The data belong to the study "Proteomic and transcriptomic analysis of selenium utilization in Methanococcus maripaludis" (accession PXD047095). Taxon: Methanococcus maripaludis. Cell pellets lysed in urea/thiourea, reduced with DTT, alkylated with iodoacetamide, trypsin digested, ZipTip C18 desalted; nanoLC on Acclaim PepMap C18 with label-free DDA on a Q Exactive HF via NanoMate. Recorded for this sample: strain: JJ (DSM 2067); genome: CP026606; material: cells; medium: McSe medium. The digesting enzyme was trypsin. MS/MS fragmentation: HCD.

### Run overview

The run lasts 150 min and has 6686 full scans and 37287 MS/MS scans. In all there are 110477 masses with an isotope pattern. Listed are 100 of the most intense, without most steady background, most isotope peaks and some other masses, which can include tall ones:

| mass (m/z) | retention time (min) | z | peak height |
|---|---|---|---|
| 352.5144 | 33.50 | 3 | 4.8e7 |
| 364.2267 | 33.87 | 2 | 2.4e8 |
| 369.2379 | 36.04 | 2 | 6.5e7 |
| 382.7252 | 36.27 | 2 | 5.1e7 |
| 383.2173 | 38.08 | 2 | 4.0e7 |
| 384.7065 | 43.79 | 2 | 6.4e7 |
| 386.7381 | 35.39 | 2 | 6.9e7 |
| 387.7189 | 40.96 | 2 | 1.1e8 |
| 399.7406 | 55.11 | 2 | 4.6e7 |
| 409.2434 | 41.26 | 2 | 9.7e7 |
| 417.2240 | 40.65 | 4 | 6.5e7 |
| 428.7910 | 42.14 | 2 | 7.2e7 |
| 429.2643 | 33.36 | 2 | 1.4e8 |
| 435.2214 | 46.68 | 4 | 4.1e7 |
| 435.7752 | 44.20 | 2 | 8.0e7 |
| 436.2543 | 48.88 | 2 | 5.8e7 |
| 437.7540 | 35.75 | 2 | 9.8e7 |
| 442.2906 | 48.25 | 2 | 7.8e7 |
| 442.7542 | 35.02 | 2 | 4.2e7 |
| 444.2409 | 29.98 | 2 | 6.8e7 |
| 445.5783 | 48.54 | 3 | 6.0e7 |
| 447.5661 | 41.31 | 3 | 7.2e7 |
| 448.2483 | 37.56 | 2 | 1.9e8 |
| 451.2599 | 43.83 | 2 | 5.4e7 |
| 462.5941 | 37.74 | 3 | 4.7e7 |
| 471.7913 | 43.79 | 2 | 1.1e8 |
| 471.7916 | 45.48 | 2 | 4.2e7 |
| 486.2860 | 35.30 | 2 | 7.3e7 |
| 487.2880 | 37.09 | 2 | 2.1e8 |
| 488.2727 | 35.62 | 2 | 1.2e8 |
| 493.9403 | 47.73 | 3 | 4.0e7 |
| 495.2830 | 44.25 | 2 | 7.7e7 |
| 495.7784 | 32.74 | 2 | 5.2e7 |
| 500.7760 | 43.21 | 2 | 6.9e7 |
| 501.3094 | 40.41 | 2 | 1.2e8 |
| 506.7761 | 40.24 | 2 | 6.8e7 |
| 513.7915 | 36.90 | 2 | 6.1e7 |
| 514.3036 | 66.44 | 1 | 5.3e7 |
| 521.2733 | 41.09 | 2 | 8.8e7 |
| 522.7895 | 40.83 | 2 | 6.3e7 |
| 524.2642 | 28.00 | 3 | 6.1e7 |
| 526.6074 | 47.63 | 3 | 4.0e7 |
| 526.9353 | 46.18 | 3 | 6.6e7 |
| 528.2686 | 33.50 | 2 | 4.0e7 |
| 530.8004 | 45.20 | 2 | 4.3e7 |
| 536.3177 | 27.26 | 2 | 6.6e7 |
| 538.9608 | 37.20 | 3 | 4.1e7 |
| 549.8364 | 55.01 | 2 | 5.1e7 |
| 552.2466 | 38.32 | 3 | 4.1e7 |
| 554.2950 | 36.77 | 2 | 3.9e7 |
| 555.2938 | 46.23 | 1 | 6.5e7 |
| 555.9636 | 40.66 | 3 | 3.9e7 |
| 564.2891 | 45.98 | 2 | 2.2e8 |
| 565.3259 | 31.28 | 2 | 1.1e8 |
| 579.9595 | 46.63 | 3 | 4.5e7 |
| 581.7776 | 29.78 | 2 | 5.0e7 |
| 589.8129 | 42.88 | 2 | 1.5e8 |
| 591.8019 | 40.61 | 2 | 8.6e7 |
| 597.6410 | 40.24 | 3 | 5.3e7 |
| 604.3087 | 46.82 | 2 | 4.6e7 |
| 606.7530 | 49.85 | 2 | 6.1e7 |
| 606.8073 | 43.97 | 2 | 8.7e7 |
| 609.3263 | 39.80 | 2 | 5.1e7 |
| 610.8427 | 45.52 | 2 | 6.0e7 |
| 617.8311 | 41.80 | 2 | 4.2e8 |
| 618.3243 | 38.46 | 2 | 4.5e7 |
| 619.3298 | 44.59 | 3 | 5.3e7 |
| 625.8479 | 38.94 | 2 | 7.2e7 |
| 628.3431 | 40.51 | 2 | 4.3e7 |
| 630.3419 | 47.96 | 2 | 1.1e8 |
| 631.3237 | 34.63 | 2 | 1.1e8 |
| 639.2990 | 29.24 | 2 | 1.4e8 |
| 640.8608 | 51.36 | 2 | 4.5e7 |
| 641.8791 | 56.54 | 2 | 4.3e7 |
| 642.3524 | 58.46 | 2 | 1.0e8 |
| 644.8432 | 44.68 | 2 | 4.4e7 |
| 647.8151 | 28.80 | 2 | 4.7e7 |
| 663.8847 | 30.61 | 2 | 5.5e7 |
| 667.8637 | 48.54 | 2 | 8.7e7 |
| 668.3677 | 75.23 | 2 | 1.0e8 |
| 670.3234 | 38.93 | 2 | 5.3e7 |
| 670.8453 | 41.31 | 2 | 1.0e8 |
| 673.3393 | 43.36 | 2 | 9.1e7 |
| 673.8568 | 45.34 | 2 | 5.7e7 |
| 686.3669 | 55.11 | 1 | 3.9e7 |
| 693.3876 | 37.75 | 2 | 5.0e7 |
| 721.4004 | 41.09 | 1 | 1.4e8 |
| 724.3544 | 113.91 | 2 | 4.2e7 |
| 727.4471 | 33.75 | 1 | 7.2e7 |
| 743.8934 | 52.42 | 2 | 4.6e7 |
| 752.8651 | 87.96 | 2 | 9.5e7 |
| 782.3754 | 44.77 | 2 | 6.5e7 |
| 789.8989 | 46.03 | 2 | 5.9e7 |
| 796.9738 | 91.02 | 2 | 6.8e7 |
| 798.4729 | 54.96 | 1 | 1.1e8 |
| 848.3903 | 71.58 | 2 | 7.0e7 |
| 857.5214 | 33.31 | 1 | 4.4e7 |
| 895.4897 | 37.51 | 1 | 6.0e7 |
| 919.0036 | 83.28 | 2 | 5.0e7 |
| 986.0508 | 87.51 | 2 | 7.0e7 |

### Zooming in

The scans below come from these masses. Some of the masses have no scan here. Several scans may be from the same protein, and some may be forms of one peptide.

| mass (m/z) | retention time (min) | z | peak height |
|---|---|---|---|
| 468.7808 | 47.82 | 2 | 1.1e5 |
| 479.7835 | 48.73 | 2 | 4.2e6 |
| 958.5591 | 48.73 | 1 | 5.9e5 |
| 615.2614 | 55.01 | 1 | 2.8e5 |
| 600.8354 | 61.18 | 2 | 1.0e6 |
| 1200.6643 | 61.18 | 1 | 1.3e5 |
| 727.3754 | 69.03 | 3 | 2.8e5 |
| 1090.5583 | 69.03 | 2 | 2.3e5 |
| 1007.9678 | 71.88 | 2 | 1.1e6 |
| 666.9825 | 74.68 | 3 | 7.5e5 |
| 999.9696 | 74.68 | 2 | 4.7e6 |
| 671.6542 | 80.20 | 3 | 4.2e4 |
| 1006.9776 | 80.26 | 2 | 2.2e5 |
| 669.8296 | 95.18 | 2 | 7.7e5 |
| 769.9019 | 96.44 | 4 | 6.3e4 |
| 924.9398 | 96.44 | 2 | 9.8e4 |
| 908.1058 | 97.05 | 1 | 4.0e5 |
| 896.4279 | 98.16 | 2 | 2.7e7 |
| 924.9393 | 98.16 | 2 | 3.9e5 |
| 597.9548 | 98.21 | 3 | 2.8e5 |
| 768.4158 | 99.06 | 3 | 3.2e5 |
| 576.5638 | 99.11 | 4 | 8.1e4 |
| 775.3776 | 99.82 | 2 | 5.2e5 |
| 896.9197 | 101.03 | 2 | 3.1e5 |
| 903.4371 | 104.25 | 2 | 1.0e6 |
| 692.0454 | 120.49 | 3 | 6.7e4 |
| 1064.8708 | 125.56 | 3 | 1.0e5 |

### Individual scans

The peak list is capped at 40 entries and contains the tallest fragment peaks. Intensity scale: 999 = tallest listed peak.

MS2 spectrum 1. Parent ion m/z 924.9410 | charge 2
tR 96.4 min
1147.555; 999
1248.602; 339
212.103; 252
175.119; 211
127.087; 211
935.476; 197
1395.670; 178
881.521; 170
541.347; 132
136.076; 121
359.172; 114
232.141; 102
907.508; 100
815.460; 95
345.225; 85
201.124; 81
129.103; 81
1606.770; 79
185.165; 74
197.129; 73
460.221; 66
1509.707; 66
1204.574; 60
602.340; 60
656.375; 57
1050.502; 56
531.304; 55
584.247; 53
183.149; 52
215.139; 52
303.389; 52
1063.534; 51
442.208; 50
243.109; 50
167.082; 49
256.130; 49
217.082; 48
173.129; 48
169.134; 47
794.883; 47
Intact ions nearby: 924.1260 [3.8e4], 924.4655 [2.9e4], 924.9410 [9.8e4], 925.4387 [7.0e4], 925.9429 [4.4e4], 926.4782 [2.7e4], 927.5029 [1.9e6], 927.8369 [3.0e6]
Matched peaks: y9 1147.56 | y10 1248.60 | internal NP 212.10 | y1 175.12 | y7 935.48 | y11 1395.67 | internal PNF 359.17 | y2 232.14 | y3 345.23 | y13 1606.77 | internal PNFT 460.22 | y12 1509.71 | y5 602.34 | y8 1050.50 | y4 531.30 | b6-NH3 584.25 | b3 243.11 | y13-H2O(2+) 794.88
Top hit: GANPNFTPDFE(cam)AWLGR
Confidence: 0.75
Not ruled out: none of these 0.25
Source protein: Carbonic anhydrase (mtcA1, Q877C7), if the peptide is right

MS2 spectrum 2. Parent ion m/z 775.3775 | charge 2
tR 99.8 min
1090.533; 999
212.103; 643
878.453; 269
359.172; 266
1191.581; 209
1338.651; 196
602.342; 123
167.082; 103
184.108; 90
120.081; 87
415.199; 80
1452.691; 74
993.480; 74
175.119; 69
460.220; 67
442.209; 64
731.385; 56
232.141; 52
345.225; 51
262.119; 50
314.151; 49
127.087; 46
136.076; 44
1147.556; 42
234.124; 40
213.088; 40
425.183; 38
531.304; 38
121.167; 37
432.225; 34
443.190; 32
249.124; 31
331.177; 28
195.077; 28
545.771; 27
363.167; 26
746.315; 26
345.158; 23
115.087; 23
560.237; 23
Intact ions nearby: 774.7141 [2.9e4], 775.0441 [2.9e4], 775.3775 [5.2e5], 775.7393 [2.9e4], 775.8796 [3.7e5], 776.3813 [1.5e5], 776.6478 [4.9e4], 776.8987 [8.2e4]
Matched peaks: y9 1090.53 | b2 212.10 | y7 878.45 | b3 359.17 | y10 1191.58 | y11 1338.65 | y5 602.34 | a2 184.11 | imm. F 120.08 | y12 1452.69 | y8 993.48 | y1 175.12 | b4 460.22 | b4-H2O 442.21 | y6 731.39 | y2 232.14 | y3 345.23 | internal NF 262.12 | internal NF-CO 234.12 | internal PD 213.09 | y4 531.30 | a4 432.23 | b4-NH3 443.19 | internal FT 249.12 | a3 331.18 | b2-NH3 195.08 | y9(2+) 545.77 | internal NFT 363.17 | internal PDFEAW 746.32 | internal NFT-H2O 345.16 | internal PDFEA 560.24
Top hit: PNFTPDFEAWLGR
Confidence: 0.99
Not ruled out: none found
Source protein: Carbonic anhydrase (mtcA1, Q877C7)

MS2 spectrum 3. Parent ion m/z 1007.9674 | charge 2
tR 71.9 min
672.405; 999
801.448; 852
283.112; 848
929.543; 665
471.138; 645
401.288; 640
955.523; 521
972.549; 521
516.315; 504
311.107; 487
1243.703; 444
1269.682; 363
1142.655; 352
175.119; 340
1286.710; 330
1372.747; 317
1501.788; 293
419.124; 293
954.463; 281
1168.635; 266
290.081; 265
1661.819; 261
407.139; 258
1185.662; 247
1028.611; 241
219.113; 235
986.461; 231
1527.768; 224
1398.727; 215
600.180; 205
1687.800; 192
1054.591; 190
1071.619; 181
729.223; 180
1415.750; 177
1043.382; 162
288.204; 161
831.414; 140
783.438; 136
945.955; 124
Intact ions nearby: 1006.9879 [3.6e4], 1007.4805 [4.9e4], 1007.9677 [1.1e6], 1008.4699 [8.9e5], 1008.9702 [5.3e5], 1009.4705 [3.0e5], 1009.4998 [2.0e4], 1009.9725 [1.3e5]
Matched peaks: y6 672.41 | y7 801.45 | a2 283.11 | b3 471.14 | y3 401.29 | y8-NH3 955.52 | y8 972.55 | y4 516.32 | b2 311.11 | y11-NH3 1269.68 | y1 175.12 | y11 1286.71 | internal C(cam)EE 419.12 | y10-NH3 1168.64 | internal C(cam)E 290.08 | b3-CH4SO 407.14 | y10 1185.66 | y13-NH3 1527.77 | y12-NH3 1398.73 | b4 600.18 | y14-NH3 1687.80 | y9-NH3 1054.59 | y9 1071.62 | b5 729.22 | y12 1415.75 | b8 1043.38 | y2 288.20 | y7-H2O 783.44
Top hit: M(ox)YC(cam)EETNVK(carb)EGVDLLR
Confidence: 0.90
Not ruled out: none found
Source protein: Carbonic anhydrase (mtcA1, Q877C7)

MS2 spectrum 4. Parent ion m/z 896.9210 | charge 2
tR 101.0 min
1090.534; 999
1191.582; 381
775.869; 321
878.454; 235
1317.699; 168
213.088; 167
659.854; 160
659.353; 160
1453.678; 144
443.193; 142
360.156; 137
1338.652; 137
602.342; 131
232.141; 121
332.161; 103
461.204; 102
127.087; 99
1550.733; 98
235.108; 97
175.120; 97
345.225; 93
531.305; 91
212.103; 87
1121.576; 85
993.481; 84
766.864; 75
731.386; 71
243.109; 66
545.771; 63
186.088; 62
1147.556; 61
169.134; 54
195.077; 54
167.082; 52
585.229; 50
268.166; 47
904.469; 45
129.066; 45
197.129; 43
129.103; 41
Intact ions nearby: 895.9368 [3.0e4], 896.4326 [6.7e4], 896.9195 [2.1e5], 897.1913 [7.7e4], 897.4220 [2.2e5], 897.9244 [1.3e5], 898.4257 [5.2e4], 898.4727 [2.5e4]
Compared with scan 2, this peptide measures about 243.09 Da heavier. Shared peaks include scan 2's y5, y6, y7, y8, y9, y9(2+), y10 and y11.
Matched peaks: y9 1090.53 | y10 1191.58 | y13(2+) 775.87 | y7 878.45 | internal PN(deam) 213.09 | y12 1453.68 | internal PN(deam)F 360.16 | y11 1338.65 | y5 602.34 | y2 232.14 | internal PN(deam)FT 461.20 | y13 1550.73 | y1 175.12 | y3 345.23 | y4 531.31 | internal NP 212.10 | y8 993.48 | y13-H2O(2+) 766.86 | y6 731.39 | b3 243.11 | y9(2+) 545.77 | internal AN 186.09 | b6-NH3 585.23 | b2 129.07
Top hit: GANPN(deam)FTPDFEAWLGR
Confidence: 0.99
Not ruled out: none found
Source protein: Carbonic anhydrase (mtcA1, Q877C7)

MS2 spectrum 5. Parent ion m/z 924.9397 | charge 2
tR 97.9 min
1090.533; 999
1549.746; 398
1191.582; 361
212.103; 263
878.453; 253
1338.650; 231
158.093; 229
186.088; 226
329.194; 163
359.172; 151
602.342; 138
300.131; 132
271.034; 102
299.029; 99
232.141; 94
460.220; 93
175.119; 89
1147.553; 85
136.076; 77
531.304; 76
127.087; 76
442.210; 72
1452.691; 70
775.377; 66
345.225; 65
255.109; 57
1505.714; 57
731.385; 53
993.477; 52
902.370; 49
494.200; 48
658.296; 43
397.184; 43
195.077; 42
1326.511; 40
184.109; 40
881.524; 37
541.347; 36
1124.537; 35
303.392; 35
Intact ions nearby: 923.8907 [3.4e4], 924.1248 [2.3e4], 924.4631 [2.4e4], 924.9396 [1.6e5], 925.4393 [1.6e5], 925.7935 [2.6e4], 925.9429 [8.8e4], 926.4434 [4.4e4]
Relative to scan 4, the neutral mass is about 56.04 Da heavier. Shared peaks include scan 4's y4, y5, y6, y7, y8, y9, y10 and y11.
Matched peaks: y9 1090.53 | y13 1549.75 | y10 1191.58 | internal NP 212.10 | y7 878.45 | y11 1338.65 | a2 158.09 | b2 186.09 | internal PNF 359.17 | y5 602.34 | b3 300.13 | y2 232.14 | internal PNFT 460.22 | y1 175.12 | y4 531.30 | y12 1452.69 | y13(2+) 775.38 | y3 345.23 | y6 731.39 | y8 993.48 | b5-NH3 494.20 | b6 658.30 | b4 397.18 | internal NP-CO 184.11
Top hit: (cam)-GANPNFTPDFEAWLGR
Confidence: 0.70
Not ruled out: none of these 0.30
Source protein: Carbonic anhydrase (mtcA1, Q877C7), if the peptide is right

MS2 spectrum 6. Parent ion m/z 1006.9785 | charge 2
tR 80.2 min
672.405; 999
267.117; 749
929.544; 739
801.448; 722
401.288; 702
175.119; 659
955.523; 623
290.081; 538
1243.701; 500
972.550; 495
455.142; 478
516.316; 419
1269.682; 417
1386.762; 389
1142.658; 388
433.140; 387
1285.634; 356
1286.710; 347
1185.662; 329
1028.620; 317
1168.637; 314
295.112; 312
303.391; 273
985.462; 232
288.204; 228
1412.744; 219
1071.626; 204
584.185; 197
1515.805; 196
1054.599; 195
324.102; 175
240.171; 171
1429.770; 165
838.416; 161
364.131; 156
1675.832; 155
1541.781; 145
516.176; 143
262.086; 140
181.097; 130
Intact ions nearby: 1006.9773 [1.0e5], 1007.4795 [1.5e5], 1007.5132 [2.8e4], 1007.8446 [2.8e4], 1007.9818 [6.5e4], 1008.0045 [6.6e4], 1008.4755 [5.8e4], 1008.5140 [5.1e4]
Relative to scan 3, this peptide measures about 1.98 Da lighter. The peaks in common include that scan's y1, y2, y3, y4, y6 and y7.
Matched peaks: y6 672.41 | a2 267.12 | y8 929.54 | y7 801.45 | y3 401.29 | y1 175.12 | internal C(cam)E 290.08 | y11 1243.70 | b3 455.14 | y4 516.32 | y10 1142.66 | y9 1028.62 | b2 295.11 | y2 288.20 | y12-NH3 1412.74 | b4 584.19 | internal YC(cam) 324.10 | y12 1429.77 | y13-NH3 1541.78 | internal C(cam)E-CO 262.09
Top hit: MYC(cam)EE(cam)TNVKEGVDLLR
Confidence: 0.90
Not ruled out: none found
Source protein: Carbonic anhydrase (mtcA1, Q877C7)

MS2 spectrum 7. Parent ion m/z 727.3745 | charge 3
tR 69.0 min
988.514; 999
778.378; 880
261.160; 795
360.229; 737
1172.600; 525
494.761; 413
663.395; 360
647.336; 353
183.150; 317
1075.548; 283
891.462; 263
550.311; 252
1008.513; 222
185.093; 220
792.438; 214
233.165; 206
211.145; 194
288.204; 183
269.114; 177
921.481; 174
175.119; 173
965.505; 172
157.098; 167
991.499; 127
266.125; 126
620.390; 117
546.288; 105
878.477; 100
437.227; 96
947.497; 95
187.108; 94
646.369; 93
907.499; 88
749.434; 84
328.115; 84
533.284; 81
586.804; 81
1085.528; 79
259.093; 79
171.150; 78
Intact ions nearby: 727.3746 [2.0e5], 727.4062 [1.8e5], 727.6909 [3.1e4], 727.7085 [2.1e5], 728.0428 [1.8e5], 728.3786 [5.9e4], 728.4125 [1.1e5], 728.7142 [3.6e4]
Matched peaks: y8 988.51 | y6 778.38 | y10 1172.60 | y8(2+) 494.76 | b5 663.40 | y5 647.34 | internal PI-CO 183.15 | y9 1075.55 | y7 891.46 | b4 550.31 | b8 1008.51 | internal SP 185.09 | b6 792.44 | internal PI 211.15 | y2 288.20 | b7 921.48 | y1 175.12 | internal SP-CO 157.10 | b2 266.13 | y4 546.29 | b3 437.23 | b5-NH3 646.37 | b4-NH3 533.28 | y10(2+) 586.80 | internal EE 259.09
Top hit: HQK(carb)LIEESPSPIMTEELR
Confidence: 0.90
Not ruled out: none found
Source protein: Pyruvate carboxylase subunit A (HNP85_001784, A0A7J9NL27)

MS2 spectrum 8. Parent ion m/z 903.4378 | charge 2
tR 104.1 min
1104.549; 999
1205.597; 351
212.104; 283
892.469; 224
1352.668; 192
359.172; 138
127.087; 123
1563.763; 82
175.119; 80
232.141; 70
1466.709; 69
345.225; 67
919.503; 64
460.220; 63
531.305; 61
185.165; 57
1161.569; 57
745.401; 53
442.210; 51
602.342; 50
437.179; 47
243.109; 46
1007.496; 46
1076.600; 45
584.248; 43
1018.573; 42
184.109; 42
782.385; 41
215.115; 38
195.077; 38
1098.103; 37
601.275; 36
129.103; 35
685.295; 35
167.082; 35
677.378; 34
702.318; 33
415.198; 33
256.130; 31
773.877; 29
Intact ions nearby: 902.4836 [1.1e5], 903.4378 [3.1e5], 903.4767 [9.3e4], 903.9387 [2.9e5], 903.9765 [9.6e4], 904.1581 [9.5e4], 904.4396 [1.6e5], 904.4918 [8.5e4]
Compared with scan 4, the neutral mass is about 13.03 Da heavier. Shared peaks include scan 4's b3, y1, y2, y3, y4 and y5. Shifted by that mass, divided by the ion's charge: scan 4's y12 to 1466.71, y13 to 1563.76, y13(2+) to 782.39.
Matched peaks: y9 1104.55 | y10 1205.60 | internal NP 212.10 | y7 892.47 | y11 1352.67 | internal PNF 359.17 | y13 1563.76 | y1 175.12 | y2 232.14 | y12 1466.71 | y3 345.23 | internal PNFT 460.22 | y4 531.31 | y6 745.40 | y5 602.34 | b5-NH3 437.18 | b3 243.11 | y8 1007.50 | b6-NH3 584.25 | internal NP-CO 184.11 | y13(2+) 782.39 | a3 215.12 | b6 601.28 | b7-NH3 685.30 | b7 702.32 | y13-NH3(2+) 773.88
Top hit: GANPNFTPDFE(me)AWLGR
Confidence: 0.90
Not ruled out: none found
Source protein: Carbonic anhydrase (mtcA1, Q877C7)

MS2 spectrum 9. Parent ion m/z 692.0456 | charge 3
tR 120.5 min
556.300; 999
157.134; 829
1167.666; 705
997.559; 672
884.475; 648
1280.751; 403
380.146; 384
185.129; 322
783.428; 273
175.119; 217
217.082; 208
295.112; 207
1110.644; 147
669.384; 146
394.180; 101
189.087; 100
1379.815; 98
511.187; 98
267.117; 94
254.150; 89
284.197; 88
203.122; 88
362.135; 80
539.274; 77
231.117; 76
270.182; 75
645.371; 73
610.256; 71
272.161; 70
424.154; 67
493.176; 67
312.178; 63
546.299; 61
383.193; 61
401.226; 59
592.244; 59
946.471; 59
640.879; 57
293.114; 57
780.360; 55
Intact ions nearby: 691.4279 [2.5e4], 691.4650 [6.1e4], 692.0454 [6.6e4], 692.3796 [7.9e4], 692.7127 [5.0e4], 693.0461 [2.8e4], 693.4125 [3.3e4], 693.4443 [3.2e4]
Matched peaks: y4 556.30 | a2 157.13 | y10 1167.67 | y8 997.56 | y7 884.48 | y11 1280.75 | internal SEY 380.15 | b2 185.13 | y6 783.43 | y1 175.12 | internal SE 217.08 | internal YM 295.11 | y9 1110.64 | y5 669.38 | internal YMV 394.18 | internal SE-CO 189.09 | y12 1379.82 | internal SEYM 511.19 | internal YM-CO 267.12 | b3-H2O 254.15 | internal LGI 284.20 | internal MV-CO 203.12 | internal SEY-H2O 362.14 | y4-NH3 539.27 | internal MV 231.12 | internal VLG 270.18 | b3 272.16 | internal EYM 424.15 | y2 312.18 | b4-H2O 383.19 | internal MVLG 401.23 | b9-H2O 946.47 | y11(2+) 640.88 | internal EY 293.11
Top hit: ALSEYMVLGIITNIPFHR
Confidence: 0.99
Not ruled out: none found
Source protein: Pyruvate carboxylase subunit A (HNP85_001784, A0A7J9NL27)

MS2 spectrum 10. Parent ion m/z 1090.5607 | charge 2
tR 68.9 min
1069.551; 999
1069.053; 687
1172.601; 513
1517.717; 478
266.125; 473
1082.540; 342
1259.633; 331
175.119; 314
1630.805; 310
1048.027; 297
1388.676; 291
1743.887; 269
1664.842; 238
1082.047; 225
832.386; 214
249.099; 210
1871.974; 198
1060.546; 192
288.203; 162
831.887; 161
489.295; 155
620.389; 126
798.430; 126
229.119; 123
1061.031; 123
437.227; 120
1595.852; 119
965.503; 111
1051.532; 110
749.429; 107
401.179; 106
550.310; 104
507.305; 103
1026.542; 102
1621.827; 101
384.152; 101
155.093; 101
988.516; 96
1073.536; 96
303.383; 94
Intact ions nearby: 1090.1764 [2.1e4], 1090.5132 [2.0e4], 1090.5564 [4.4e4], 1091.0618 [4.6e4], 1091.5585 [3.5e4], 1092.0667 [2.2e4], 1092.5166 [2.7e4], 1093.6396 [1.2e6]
The same neutral mass as scan 7, in a different charge state and at about the same time. Recurring here: scan 7's b2, b3, b4, y1, y2, y8 and y10.
Matched peaks: y10 1172.60 | y13 1517.72 | b2 266.13 | parent-NH3(2+) isotope 1082.54 | y11 1259.63 | y1 175.12 | y14 1630.81 | y12 1388.68 | y15 1743.89 | parent-NH3(2+) 1082.05 | b2-NH3 249.10 | y2 288.20 | b3 437.23 | b4 550.31 | y8 988.52
Top hit: HQK(carb)LIEESPSPIMTEELR
Confidence: 0.90
Not ruled out: none found
Source protein: Pyruvate carboxylase subunit A (HNP85_001784, A0A7J9NL27)

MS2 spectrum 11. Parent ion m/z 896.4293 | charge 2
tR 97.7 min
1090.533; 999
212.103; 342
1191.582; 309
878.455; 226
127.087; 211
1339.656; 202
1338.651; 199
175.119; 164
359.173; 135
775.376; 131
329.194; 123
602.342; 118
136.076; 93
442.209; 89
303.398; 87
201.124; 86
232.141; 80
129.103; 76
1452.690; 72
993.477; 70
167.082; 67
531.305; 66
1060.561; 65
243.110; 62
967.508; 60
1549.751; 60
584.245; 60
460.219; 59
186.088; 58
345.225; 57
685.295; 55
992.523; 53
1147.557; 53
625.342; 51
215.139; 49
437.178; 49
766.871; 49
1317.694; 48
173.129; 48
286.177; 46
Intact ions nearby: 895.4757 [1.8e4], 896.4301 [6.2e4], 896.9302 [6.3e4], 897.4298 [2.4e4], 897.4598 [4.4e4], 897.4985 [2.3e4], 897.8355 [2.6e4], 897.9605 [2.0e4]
Relative to scan 4, this peptide measures about 0.98 Da lighter. Recurring here: scan 4's y3, y4, y5, y7, y8, y9, y10 and y11. Moved by the same mass, divided by the ion's charge: that scan's y12 to 1452.69, y13 to 1549.75, y13(2+) to 775.38.
Matched peaks: y9 1090.53 | internal NP 212.10 | y10 1191.58 | y7 878.46 | y11 isotope 1339.66 | y11 1338.65 | y1 175.12 | internal PNF 359.17 | y13(2+) 775.38 | y5 602.34 | y2 232.14 | y12 1452.69 | y8 993.48 | y4 531.31 | b3 243.11 | y13 1549.75 | b6-NH3 584.25 | internal PNFT 460.22 | internal AN 186.09 | y3 345.23 | b7-NH3 685.30 | b5-NH3 437.18 | y13-NH3(2+) 766.87
Top hit: GANPNFTPDFEAWLGR
Confidence: 0.99
Not ruled out: none found
Source protein: Carbonic anhydrase (mtcA1, Q877C7)

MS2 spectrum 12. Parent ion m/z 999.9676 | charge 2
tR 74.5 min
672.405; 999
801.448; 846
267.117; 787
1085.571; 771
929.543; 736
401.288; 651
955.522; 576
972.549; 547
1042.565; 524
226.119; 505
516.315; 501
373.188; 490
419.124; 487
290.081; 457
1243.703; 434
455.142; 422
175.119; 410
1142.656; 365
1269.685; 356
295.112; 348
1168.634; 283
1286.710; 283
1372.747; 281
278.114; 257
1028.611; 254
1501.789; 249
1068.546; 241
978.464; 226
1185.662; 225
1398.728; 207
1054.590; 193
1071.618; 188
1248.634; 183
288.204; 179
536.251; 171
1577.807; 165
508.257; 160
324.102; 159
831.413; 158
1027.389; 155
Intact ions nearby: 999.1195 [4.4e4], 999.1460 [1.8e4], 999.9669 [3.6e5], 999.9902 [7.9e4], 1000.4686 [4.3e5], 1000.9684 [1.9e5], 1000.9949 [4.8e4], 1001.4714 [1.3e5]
Compared with scan 6, the neutral mass is about 14.02 Da lighter. Recurring here: scan 6's b2, b3, y1, y2, y3, y4, y6 and y7.
Matched peaks: y6 672.41 | y7 801.45 | a2 267.12 | y3 401.29 | y8-NH3 955.52 | y8 972.55 | y4 516.32 | internal C(cam)EE 419.12 | internal C(cam)E 290.08 | b3 455.14 | y1 175.12 | y11-NH3 1269.69 | b2 295.11 | y10-NH3 1168.63 | y11 1286.71 | y10 1185.66 | y12-NH3 1398.73 | y9-NH3 1054.59 | y9 1071.62 | y2 288.20 | internal YC(cam) 324.10 | b8 1027.39
Top hit: MYC(cam)EETNVK(carb)EGVDLLR
Confidence: 0.90
Not ruled out: none found
Source protein: Carbonic anhydrase (mtcA1, Q877C7)

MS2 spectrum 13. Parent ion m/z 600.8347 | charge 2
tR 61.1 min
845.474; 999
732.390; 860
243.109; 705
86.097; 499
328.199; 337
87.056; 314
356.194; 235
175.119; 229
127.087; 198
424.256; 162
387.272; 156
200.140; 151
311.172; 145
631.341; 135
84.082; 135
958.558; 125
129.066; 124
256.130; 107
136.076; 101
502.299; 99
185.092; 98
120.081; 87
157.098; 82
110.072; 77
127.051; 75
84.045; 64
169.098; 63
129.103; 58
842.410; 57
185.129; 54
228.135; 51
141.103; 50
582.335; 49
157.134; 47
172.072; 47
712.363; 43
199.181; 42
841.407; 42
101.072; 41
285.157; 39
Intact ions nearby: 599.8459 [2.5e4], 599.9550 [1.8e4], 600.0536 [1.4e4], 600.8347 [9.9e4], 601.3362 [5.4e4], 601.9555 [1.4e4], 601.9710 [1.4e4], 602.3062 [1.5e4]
Matched peaks: y7 845.47 | y6 732.39 | b3 243.11 | imm. L/I 86.10 | a4 328.20 | imm. N 87.06 | b4 356.19 | y1 175.12 | y3 387.27 | internal NI-CO 200.14 | y5 631.34 | y8 958.56 | b2 129.07 | y4 502.30 | imm. E-H2O 84.05 | internal NI 228.14 | internal GN 172.07 | a2 101.07 | internal GNI 285.16
Top hit: AGNIITEDVIR
Confidence: 0.99
Not ruled out: none found
Source protein: Carbonic anhydrase (mtcA1, Q877C7)

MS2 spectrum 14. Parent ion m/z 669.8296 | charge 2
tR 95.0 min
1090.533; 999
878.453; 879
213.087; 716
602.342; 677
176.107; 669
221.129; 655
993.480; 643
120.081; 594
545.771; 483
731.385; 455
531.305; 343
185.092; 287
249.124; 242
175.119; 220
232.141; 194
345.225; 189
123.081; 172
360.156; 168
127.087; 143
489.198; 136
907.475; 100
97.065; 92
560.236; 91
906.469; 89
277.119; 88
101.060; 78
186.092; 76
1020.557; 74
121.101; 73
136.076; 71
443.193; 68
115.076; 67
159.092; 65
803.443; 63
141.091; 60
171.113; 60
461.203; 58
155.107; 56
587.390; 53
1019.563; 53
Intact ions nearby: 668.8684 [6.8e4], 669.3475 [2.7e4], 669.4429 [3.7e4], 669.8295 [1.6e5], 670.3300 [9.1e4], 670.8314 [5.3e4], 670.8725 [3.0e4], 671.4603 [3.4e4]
Against scan 2, this peptide measures about 211.10 Da lighter. Shared peaks include scan 2's y3, y4, y5, y6, y7, y8, y9 and y9(2+). Moved by the same mass: that scan's b4 to 249.12 (b2 here).
Matched peaks: y9 1090.53 | y7 878.45 | internal PD 213.09 | y5 602.34 | a2 221.13 | y8 993.48 | imm. F 120.08 | y9(2+) 545.77 | y6 731.39 | y4 531.31 | internal PD-CO 185.09 | b2 249.12 | y1 175.12 | y2 232.14 | y3 345.23 | internal PDF 360.16 | internal PDFE 489.20 | internal PDFEA 560.24 | internal FE 277.12 | b4-H2O 443.19 | imm. W 159.09 | internal LG 171.11 | b4 461.20
Top hit: FTPDFEAWLGR
Confidence: 0.99
Not ruled out: none found
Source protein: Carbonic anhydrase (mtcA1, Q877C7)

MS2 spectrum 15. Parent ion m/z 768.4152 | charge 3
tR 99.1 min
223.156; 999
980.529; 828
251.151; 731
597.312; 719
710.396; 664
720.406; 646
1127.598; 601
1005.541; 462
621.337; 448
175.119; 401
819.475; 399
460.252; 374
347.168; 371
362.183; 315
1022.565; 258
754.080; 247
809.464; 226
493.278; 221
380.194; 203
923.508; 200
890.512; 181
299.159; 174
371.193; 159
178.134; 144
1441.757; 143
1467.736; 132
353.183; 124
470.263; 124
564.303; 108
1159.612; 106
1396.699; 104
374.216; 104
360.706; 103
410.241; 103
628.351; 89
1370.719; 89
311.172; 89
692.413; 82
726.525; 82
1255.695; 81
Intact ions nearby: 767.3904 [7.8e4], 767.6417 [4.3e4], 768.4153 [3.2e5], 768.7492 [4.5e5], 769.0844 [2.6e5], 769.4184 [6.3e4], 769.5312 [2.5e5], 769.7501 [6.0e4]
Matched peaks: a2 223.16 | y9 980.53 | b2 251.15 | y5 597.31 | y6 710.40 | b6 720.41 | y10 1127.60 | b9 1005.54 | b5 621.34 | y1 175.12 | b7 819.48 | y4 460.25 | y3 347.17 | b3-H2O 362.18 | y7 809.46 | b4 493.28 | b3 380.19 | y8 923.51 | b8 890.51 | y5(2+) 299.16 | internal EIQ 371.19 | y13-NH3 1467.74 | internal EIQ-H2O 353.18 | internal EIQV 470.26 | y10(2+) 564.30 | b10-NH3 1159.61 | y12-NH3 1396.70 | b6(2+) 360.71 | b7(2+) 410.24 | b5(2+) 311.17 | a6 692.41
Top hit: HIEIQVVADK(carb)FGNVIHLGDR
Confidence: 0.90
Not ruled out: none found
Source protein: Pyruvate carboxylase subunit A (HNP85_001784, A0A7J9NL27)

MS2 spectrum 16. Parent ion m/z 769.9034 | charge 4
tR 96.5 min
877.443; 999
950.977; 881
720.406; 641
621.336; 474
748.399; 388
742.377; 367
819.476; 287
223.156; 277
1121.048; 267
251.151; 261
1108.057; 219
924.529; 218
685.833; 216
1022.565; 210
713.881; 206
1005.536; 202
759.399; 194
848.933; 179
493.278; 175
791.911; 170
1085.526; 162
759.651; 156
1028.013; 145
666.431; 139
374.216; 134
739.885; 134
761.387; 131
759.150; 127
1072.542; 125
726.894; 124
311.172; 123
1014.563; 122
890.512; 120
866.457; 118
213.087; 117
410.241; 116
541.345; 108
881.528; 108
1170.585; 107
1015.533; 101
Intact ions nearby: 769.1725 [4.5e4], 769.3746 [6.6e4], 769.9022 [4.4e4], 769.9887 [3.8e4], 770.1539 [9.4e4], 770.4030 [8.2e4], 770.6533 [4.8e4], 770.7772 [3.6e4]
Against scan 15, the neutral mass is about 773.36 Da heavier. Shared peaks include scan 15's b4, b5, b5(2+), b6, b7, b7(2+), b8 and b9. Shifted by that mass, divided by the ion's charge: that scan's y5(2+) to 685.83 (y11(2+) here), y10(2+) to 950.98 (y16(2+) here).
Matched peaks: y15(2+) 877.44 | y16(2+) 950.98 | b6 720.41 | b5 621.34 | y12(2+) 742.38 | b7 819.48 | a2 223.16 | y19-NH3(2+) 1121.05 | b2 251.15 | y11(2+) 685.83 | b9 1005.54 | y14(2+) 848.93 | b4 493.28 | y13(2+) 791.91 | y18-NH3(2+) 1085.53 | y17-NH3(2+) 1028.01 | b5(2+) 311.17 | b8 890.51 | b7(2+) 410.24 | y20-NH3(2+) 1170.59
Top hit: HIEIQVVADK(carb)FGNVIHLGDREC(cam)SIQR
Confidence: 0.90
Not ruled out: none found
Source protein: Pyruvate carboxylase subunit A (HNP85_001784, A0A7J9NL27)

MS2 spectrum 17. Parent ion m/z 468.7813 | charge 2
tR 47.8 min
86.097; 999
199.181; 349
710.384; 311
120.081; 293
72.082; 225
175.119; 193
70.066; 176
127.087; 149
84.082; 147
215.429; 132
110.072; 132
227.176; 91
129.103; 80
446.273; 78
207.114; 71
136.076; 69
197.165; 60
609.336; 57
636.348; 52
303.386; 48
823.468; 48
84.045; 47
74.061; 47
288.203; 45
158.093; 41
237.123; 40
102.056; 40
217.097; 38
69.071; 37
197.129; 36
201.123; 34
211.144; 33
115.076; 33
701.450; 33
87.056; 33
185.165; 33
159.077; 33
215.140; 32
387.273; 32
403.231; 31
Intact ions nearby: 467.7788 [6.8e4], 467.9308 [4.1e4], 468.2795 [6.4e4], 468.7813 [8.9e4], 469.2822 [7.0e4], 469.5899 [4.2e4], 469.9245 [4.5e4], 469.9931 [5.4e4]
Matched peaks: imm. L/I 86.10 | a2 199.18 | y6 710.38 | y1 175.12 | b2 227.18 | y4 446.27 | imm. Y 136.08 | y5 609.34 | y7 823.47 | imm. T 74.06 | y1-NH3 158.09 | internal IT-H2O 197.13 | internal IT 215.14 | y7-H2O(2+) 403.23
Top hit: IITYGLTR
Confidence: 0.99
Not ruled out: none found
Source protein: Pyruvate carboxylase subunit A (HNP85_001784, A0A7J9NL27)

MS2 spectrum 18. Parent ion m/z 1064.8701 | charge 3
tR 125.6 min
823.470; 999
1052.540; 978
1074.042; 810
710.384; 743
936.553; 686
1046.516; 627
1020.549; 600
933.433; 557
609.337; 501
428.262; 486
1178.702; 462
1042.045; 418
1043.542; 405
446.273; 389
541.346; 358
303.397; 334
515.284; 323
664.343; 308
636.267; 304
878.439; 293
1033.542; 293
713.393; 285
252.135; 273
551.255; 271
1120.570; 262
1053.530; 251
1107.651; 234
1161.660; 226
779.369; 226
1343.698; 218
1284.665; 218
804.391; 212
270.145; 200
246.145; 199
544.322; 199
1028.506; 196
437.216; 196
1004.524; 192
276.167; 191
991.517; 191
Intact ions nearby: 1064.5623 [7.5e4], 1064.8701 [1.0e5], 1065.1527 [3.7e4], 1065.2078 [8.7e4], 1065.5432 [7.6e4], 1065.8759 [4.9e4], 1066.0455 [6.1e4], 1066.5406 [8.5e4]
Matched peaks: y7 823.47 | y18(2+) 1074.04 | y6 710.38 | y8 936.55 | b11 1046.52 | b10 933.43 | y5 609.34 | y4-H2O 428.26 | y10 1178.70 | y18-CH4SO(2+) 1042.05 | parent-CH4SO(3+) 1043.54 | y4 446.27 | internal PPYYD 636.27 | y9 1107.65 | y10-NH3 1161.66 | b9 804.39 | b11-H2O 1028.51 | y2 276.17
Top hit: LDSGVFGGAEIPPYYDSM(ox)VAK(carb)IITYGLTR
Confidence: 0.40
Not ruled out: none of these 0.60
Source protein: Pyruvate carboxylase subunit A (HNP85_001784, A0A7J9NL27), if the peptide is right

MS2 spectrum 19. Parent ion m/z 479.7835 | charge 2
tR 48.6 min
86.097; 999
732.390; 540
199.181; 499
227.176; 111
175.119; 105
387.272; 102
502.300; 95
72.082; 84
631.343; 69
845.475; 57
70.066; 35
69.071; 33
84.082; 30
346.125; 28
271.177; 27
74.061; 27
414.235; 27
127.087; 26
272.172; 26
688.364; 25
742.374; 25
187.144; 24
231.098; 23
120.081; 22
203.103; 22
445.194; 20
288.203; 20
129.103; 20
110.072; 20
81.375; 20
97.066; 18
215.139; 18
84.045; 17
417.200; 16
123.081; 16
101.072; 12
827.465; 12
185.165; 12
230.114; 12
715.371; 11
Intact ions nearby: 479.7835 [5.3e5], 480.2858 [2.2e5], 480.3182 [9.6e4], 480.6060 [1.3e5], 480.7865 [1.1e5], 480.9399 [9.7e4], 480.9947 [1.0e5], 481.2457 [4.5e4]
Compared with scan 13, the neutral mass is about 242.10 Da lighter. Shared peaks include that scan's y1, y3, y4, y5, y6 and y7.
Matched peaks: imm. L/I 86.10 | y6 732.39 | a2 199.18 | b2 227.18 | y1 175.12 | y3 387.27 | y4 502.30 | imm. V 72.08 | y5 631.34 | y7 845.48 | internal TED 346.13 | y2-NH3 271.18 | imm. T 74.06 | y7-H2O(2+) 414.24 | internal IT-CO 187.14 | internal TE 231.10 | internal TE-CO 203.10 | internal TEDV 445.19 | y2 288.20 | internal IT 215.14 | imm. E-H2O 84.05 | y7-H2O 827.47 | y6-NH3 715.37
Top hit: IITEDVIR
Confidence: 0.99
Not ruled out: none found
Source protein: Carbonic anhydrase (mtcA1, Q877C7)

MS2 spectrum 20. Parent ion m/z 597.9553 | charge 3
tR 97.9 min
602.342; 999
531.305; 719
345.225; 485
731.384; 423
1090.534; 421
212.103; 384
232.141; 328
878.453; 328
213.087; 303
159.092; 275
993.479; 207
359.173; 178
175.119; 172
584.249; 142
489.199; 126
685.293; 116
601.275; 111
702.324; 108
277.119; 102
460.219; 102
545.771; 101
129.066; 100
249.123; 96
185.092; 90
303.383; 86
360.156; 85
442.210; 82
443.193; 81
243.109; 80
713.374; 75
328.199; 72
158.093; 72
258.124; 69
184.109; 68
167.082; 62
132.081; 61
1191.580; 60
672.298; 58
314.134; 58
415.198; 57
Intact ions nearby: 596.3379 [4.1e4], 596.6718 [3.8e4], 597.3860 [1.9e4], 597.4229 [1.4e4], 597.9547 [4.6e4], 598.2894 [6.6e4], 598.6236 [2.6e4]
Same neutral mass as scan 11, at another charge and at about the same time. The peaks in common include that scan's y2, y3, y4, y5, y7, y8, y9 and y10.
Matched peaks: y5 602.34 | y4 531.31 | y3 345.23 | y6 731.38 | y9 1090.53 | internal NP 212.10 | y2 232.14 | y7 878.45 | internal PD 213.09 | imm. W 159.09 | y8 993.48 | internal PNF 359.17 | y1 175.12 | b6-NH3 584.25 | internal PDFE 489.20 | b7-NH3 685.29 | b6 601.28 | b7 702.32 | internal FE 277.12 | internal PNFT 460.22 | y9(2+) 545.77 | b2 129.07 | internal FT 249.12 | internal PD-CO 185.09 | internal PDF 360.16 | b3 243.11 | y6-H2O 713.37 | y3-NH3 328.20 | y1-NH3 158.09 | internal AW 258.12 | internal NP-CO 184.11 | y10 1191.58 | internal PNFTPD 672.30 | internal TPD 314.13
Top hit: GANPNFTPDFEAWLGR
Confidence: 0.99
Not ruled out: none found
Source protein: Carbonic anhydrase (mtcA1, Q877C7)

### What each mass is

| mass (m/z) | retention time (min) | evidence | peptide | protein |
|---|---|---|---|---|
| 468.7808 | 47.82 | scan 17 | IITYGLTR | Pyruvate carboxylase subunit A (A0A7J9NL27) |
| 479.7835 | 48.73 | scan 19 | IITEDVIR | mtcA1 |
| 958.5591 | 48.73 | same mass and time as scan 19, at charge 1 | IITEDVIR | mtcA1 |
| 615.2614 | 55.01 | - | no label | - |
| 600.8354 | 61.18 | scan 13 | AGNIITEDVIR | mtcA1 |
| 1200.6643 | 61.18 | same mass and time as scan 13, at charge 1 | AGNIITEDVIR | mtcA1 |
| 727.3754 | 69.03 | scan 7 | HQK(carb)LIEESPSPIMTEELR | Pyruvate carboxylase subunit A (A0A7J9NL27) |
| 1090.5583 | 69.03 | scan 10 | HQK(carb)LIEESPSPIMTEELR | Pyruvate carboxylase subunit A (A0A7J9NL27) |
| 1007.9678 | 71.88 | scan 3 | M(ox)YC(cam)EETNVK(carb)EGVDLLR | mtcA1 |
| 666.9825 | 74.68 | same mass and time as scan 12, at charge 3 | MYC(cam)EETNVK(carb)EGVDLLR | mtcA1 |
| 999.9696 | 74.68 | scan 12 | MYC(cam)EETNVK(carb)EGVDLLR | mtcA1 |
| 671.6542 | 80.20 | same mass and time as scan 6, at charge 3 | MYC(cam)EE(cam)TNVKEGVDLLR | mtcA1 |
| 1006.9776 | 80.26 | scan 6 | MYC(cam)EE(cam)TNVKEGVDLLR | mtcA1 |
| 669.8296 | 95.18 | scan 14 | FTPDFEAWLGR | mtcA1 |
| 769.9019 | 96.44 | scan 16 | HIEIQVVADK(carb)FGNVIHLGDREC(cam)SIQR | Pyruvate carboxylase subunit A (A0A7J9NL27) |
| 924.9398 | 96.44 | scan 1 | GANPNFTPDFE(cam)AWLGR (uncertain) | mtcA1, if the peptide is right |
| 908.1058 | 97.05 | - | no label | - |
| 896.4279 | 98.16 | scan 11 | GANPNFTPDFEAWLGR | mtcA1 |
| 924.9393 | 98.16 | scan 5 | (cam)-GANPNFTPDFEAWLGR (uncertain) | mtcA1, if the peptide is right |
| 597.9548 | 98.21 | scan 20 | GANPNFTPDFEAWLGR | mtcA1 |
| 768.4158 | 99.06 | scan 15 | HIEIQVVADK(carb)FGNVIHLGDR | Pyruvate carboxylase subunit A (A0A7J9NL27) |
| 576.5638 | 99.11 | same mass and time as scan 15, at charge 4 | HIEIQVVADK(carb)FGNVIHLGDR | Pyruvate carboxylase subunit A (A0A7J9NL27) |
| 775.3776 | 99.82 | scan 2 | PNFTPDFEAWLGR | mtcA1 |
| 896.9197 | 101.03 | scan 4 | GANPN(deam)FTPDFEAWLGR | mtcA1 |
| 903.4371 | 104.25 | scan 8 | GANPNFTPDFE(me)AWLGR | mtcA1 |
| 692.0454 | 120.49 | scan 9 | ALSEYMVLGIITNIPFHR | Pyruvate carboxylase subunit A (A0A7J9NL27) |
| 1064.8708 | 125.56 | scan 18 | LDSGVFGGAEIPPYYDSM(ox)VAK(carb)IITYGLTR (only a guess) | Pyruvate carboxylase subunit A (A0A7J9NL27), if the peptide is right |

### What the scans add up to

- Scans 2, 3, 4, 6, 8, 11, 12, 13, 14, 19 and 20: 6 peptides of Carbonic anhydrase (mtcA1, Q877C7). These scans cover residues 42-52 and 92-123 of its 150 residues. Scans 1 and 5 may belong here too.
- Scans 7, 9, 10, 15, 16 and 17: 5 peptides of Pyruvate carboxylase subunit A (HNP85_001784, A0A7J9NL27). These scans cover residues 208-233, 235-252, 388-395 and 405-422 of its 501 residues. Scan 18 may belong here too.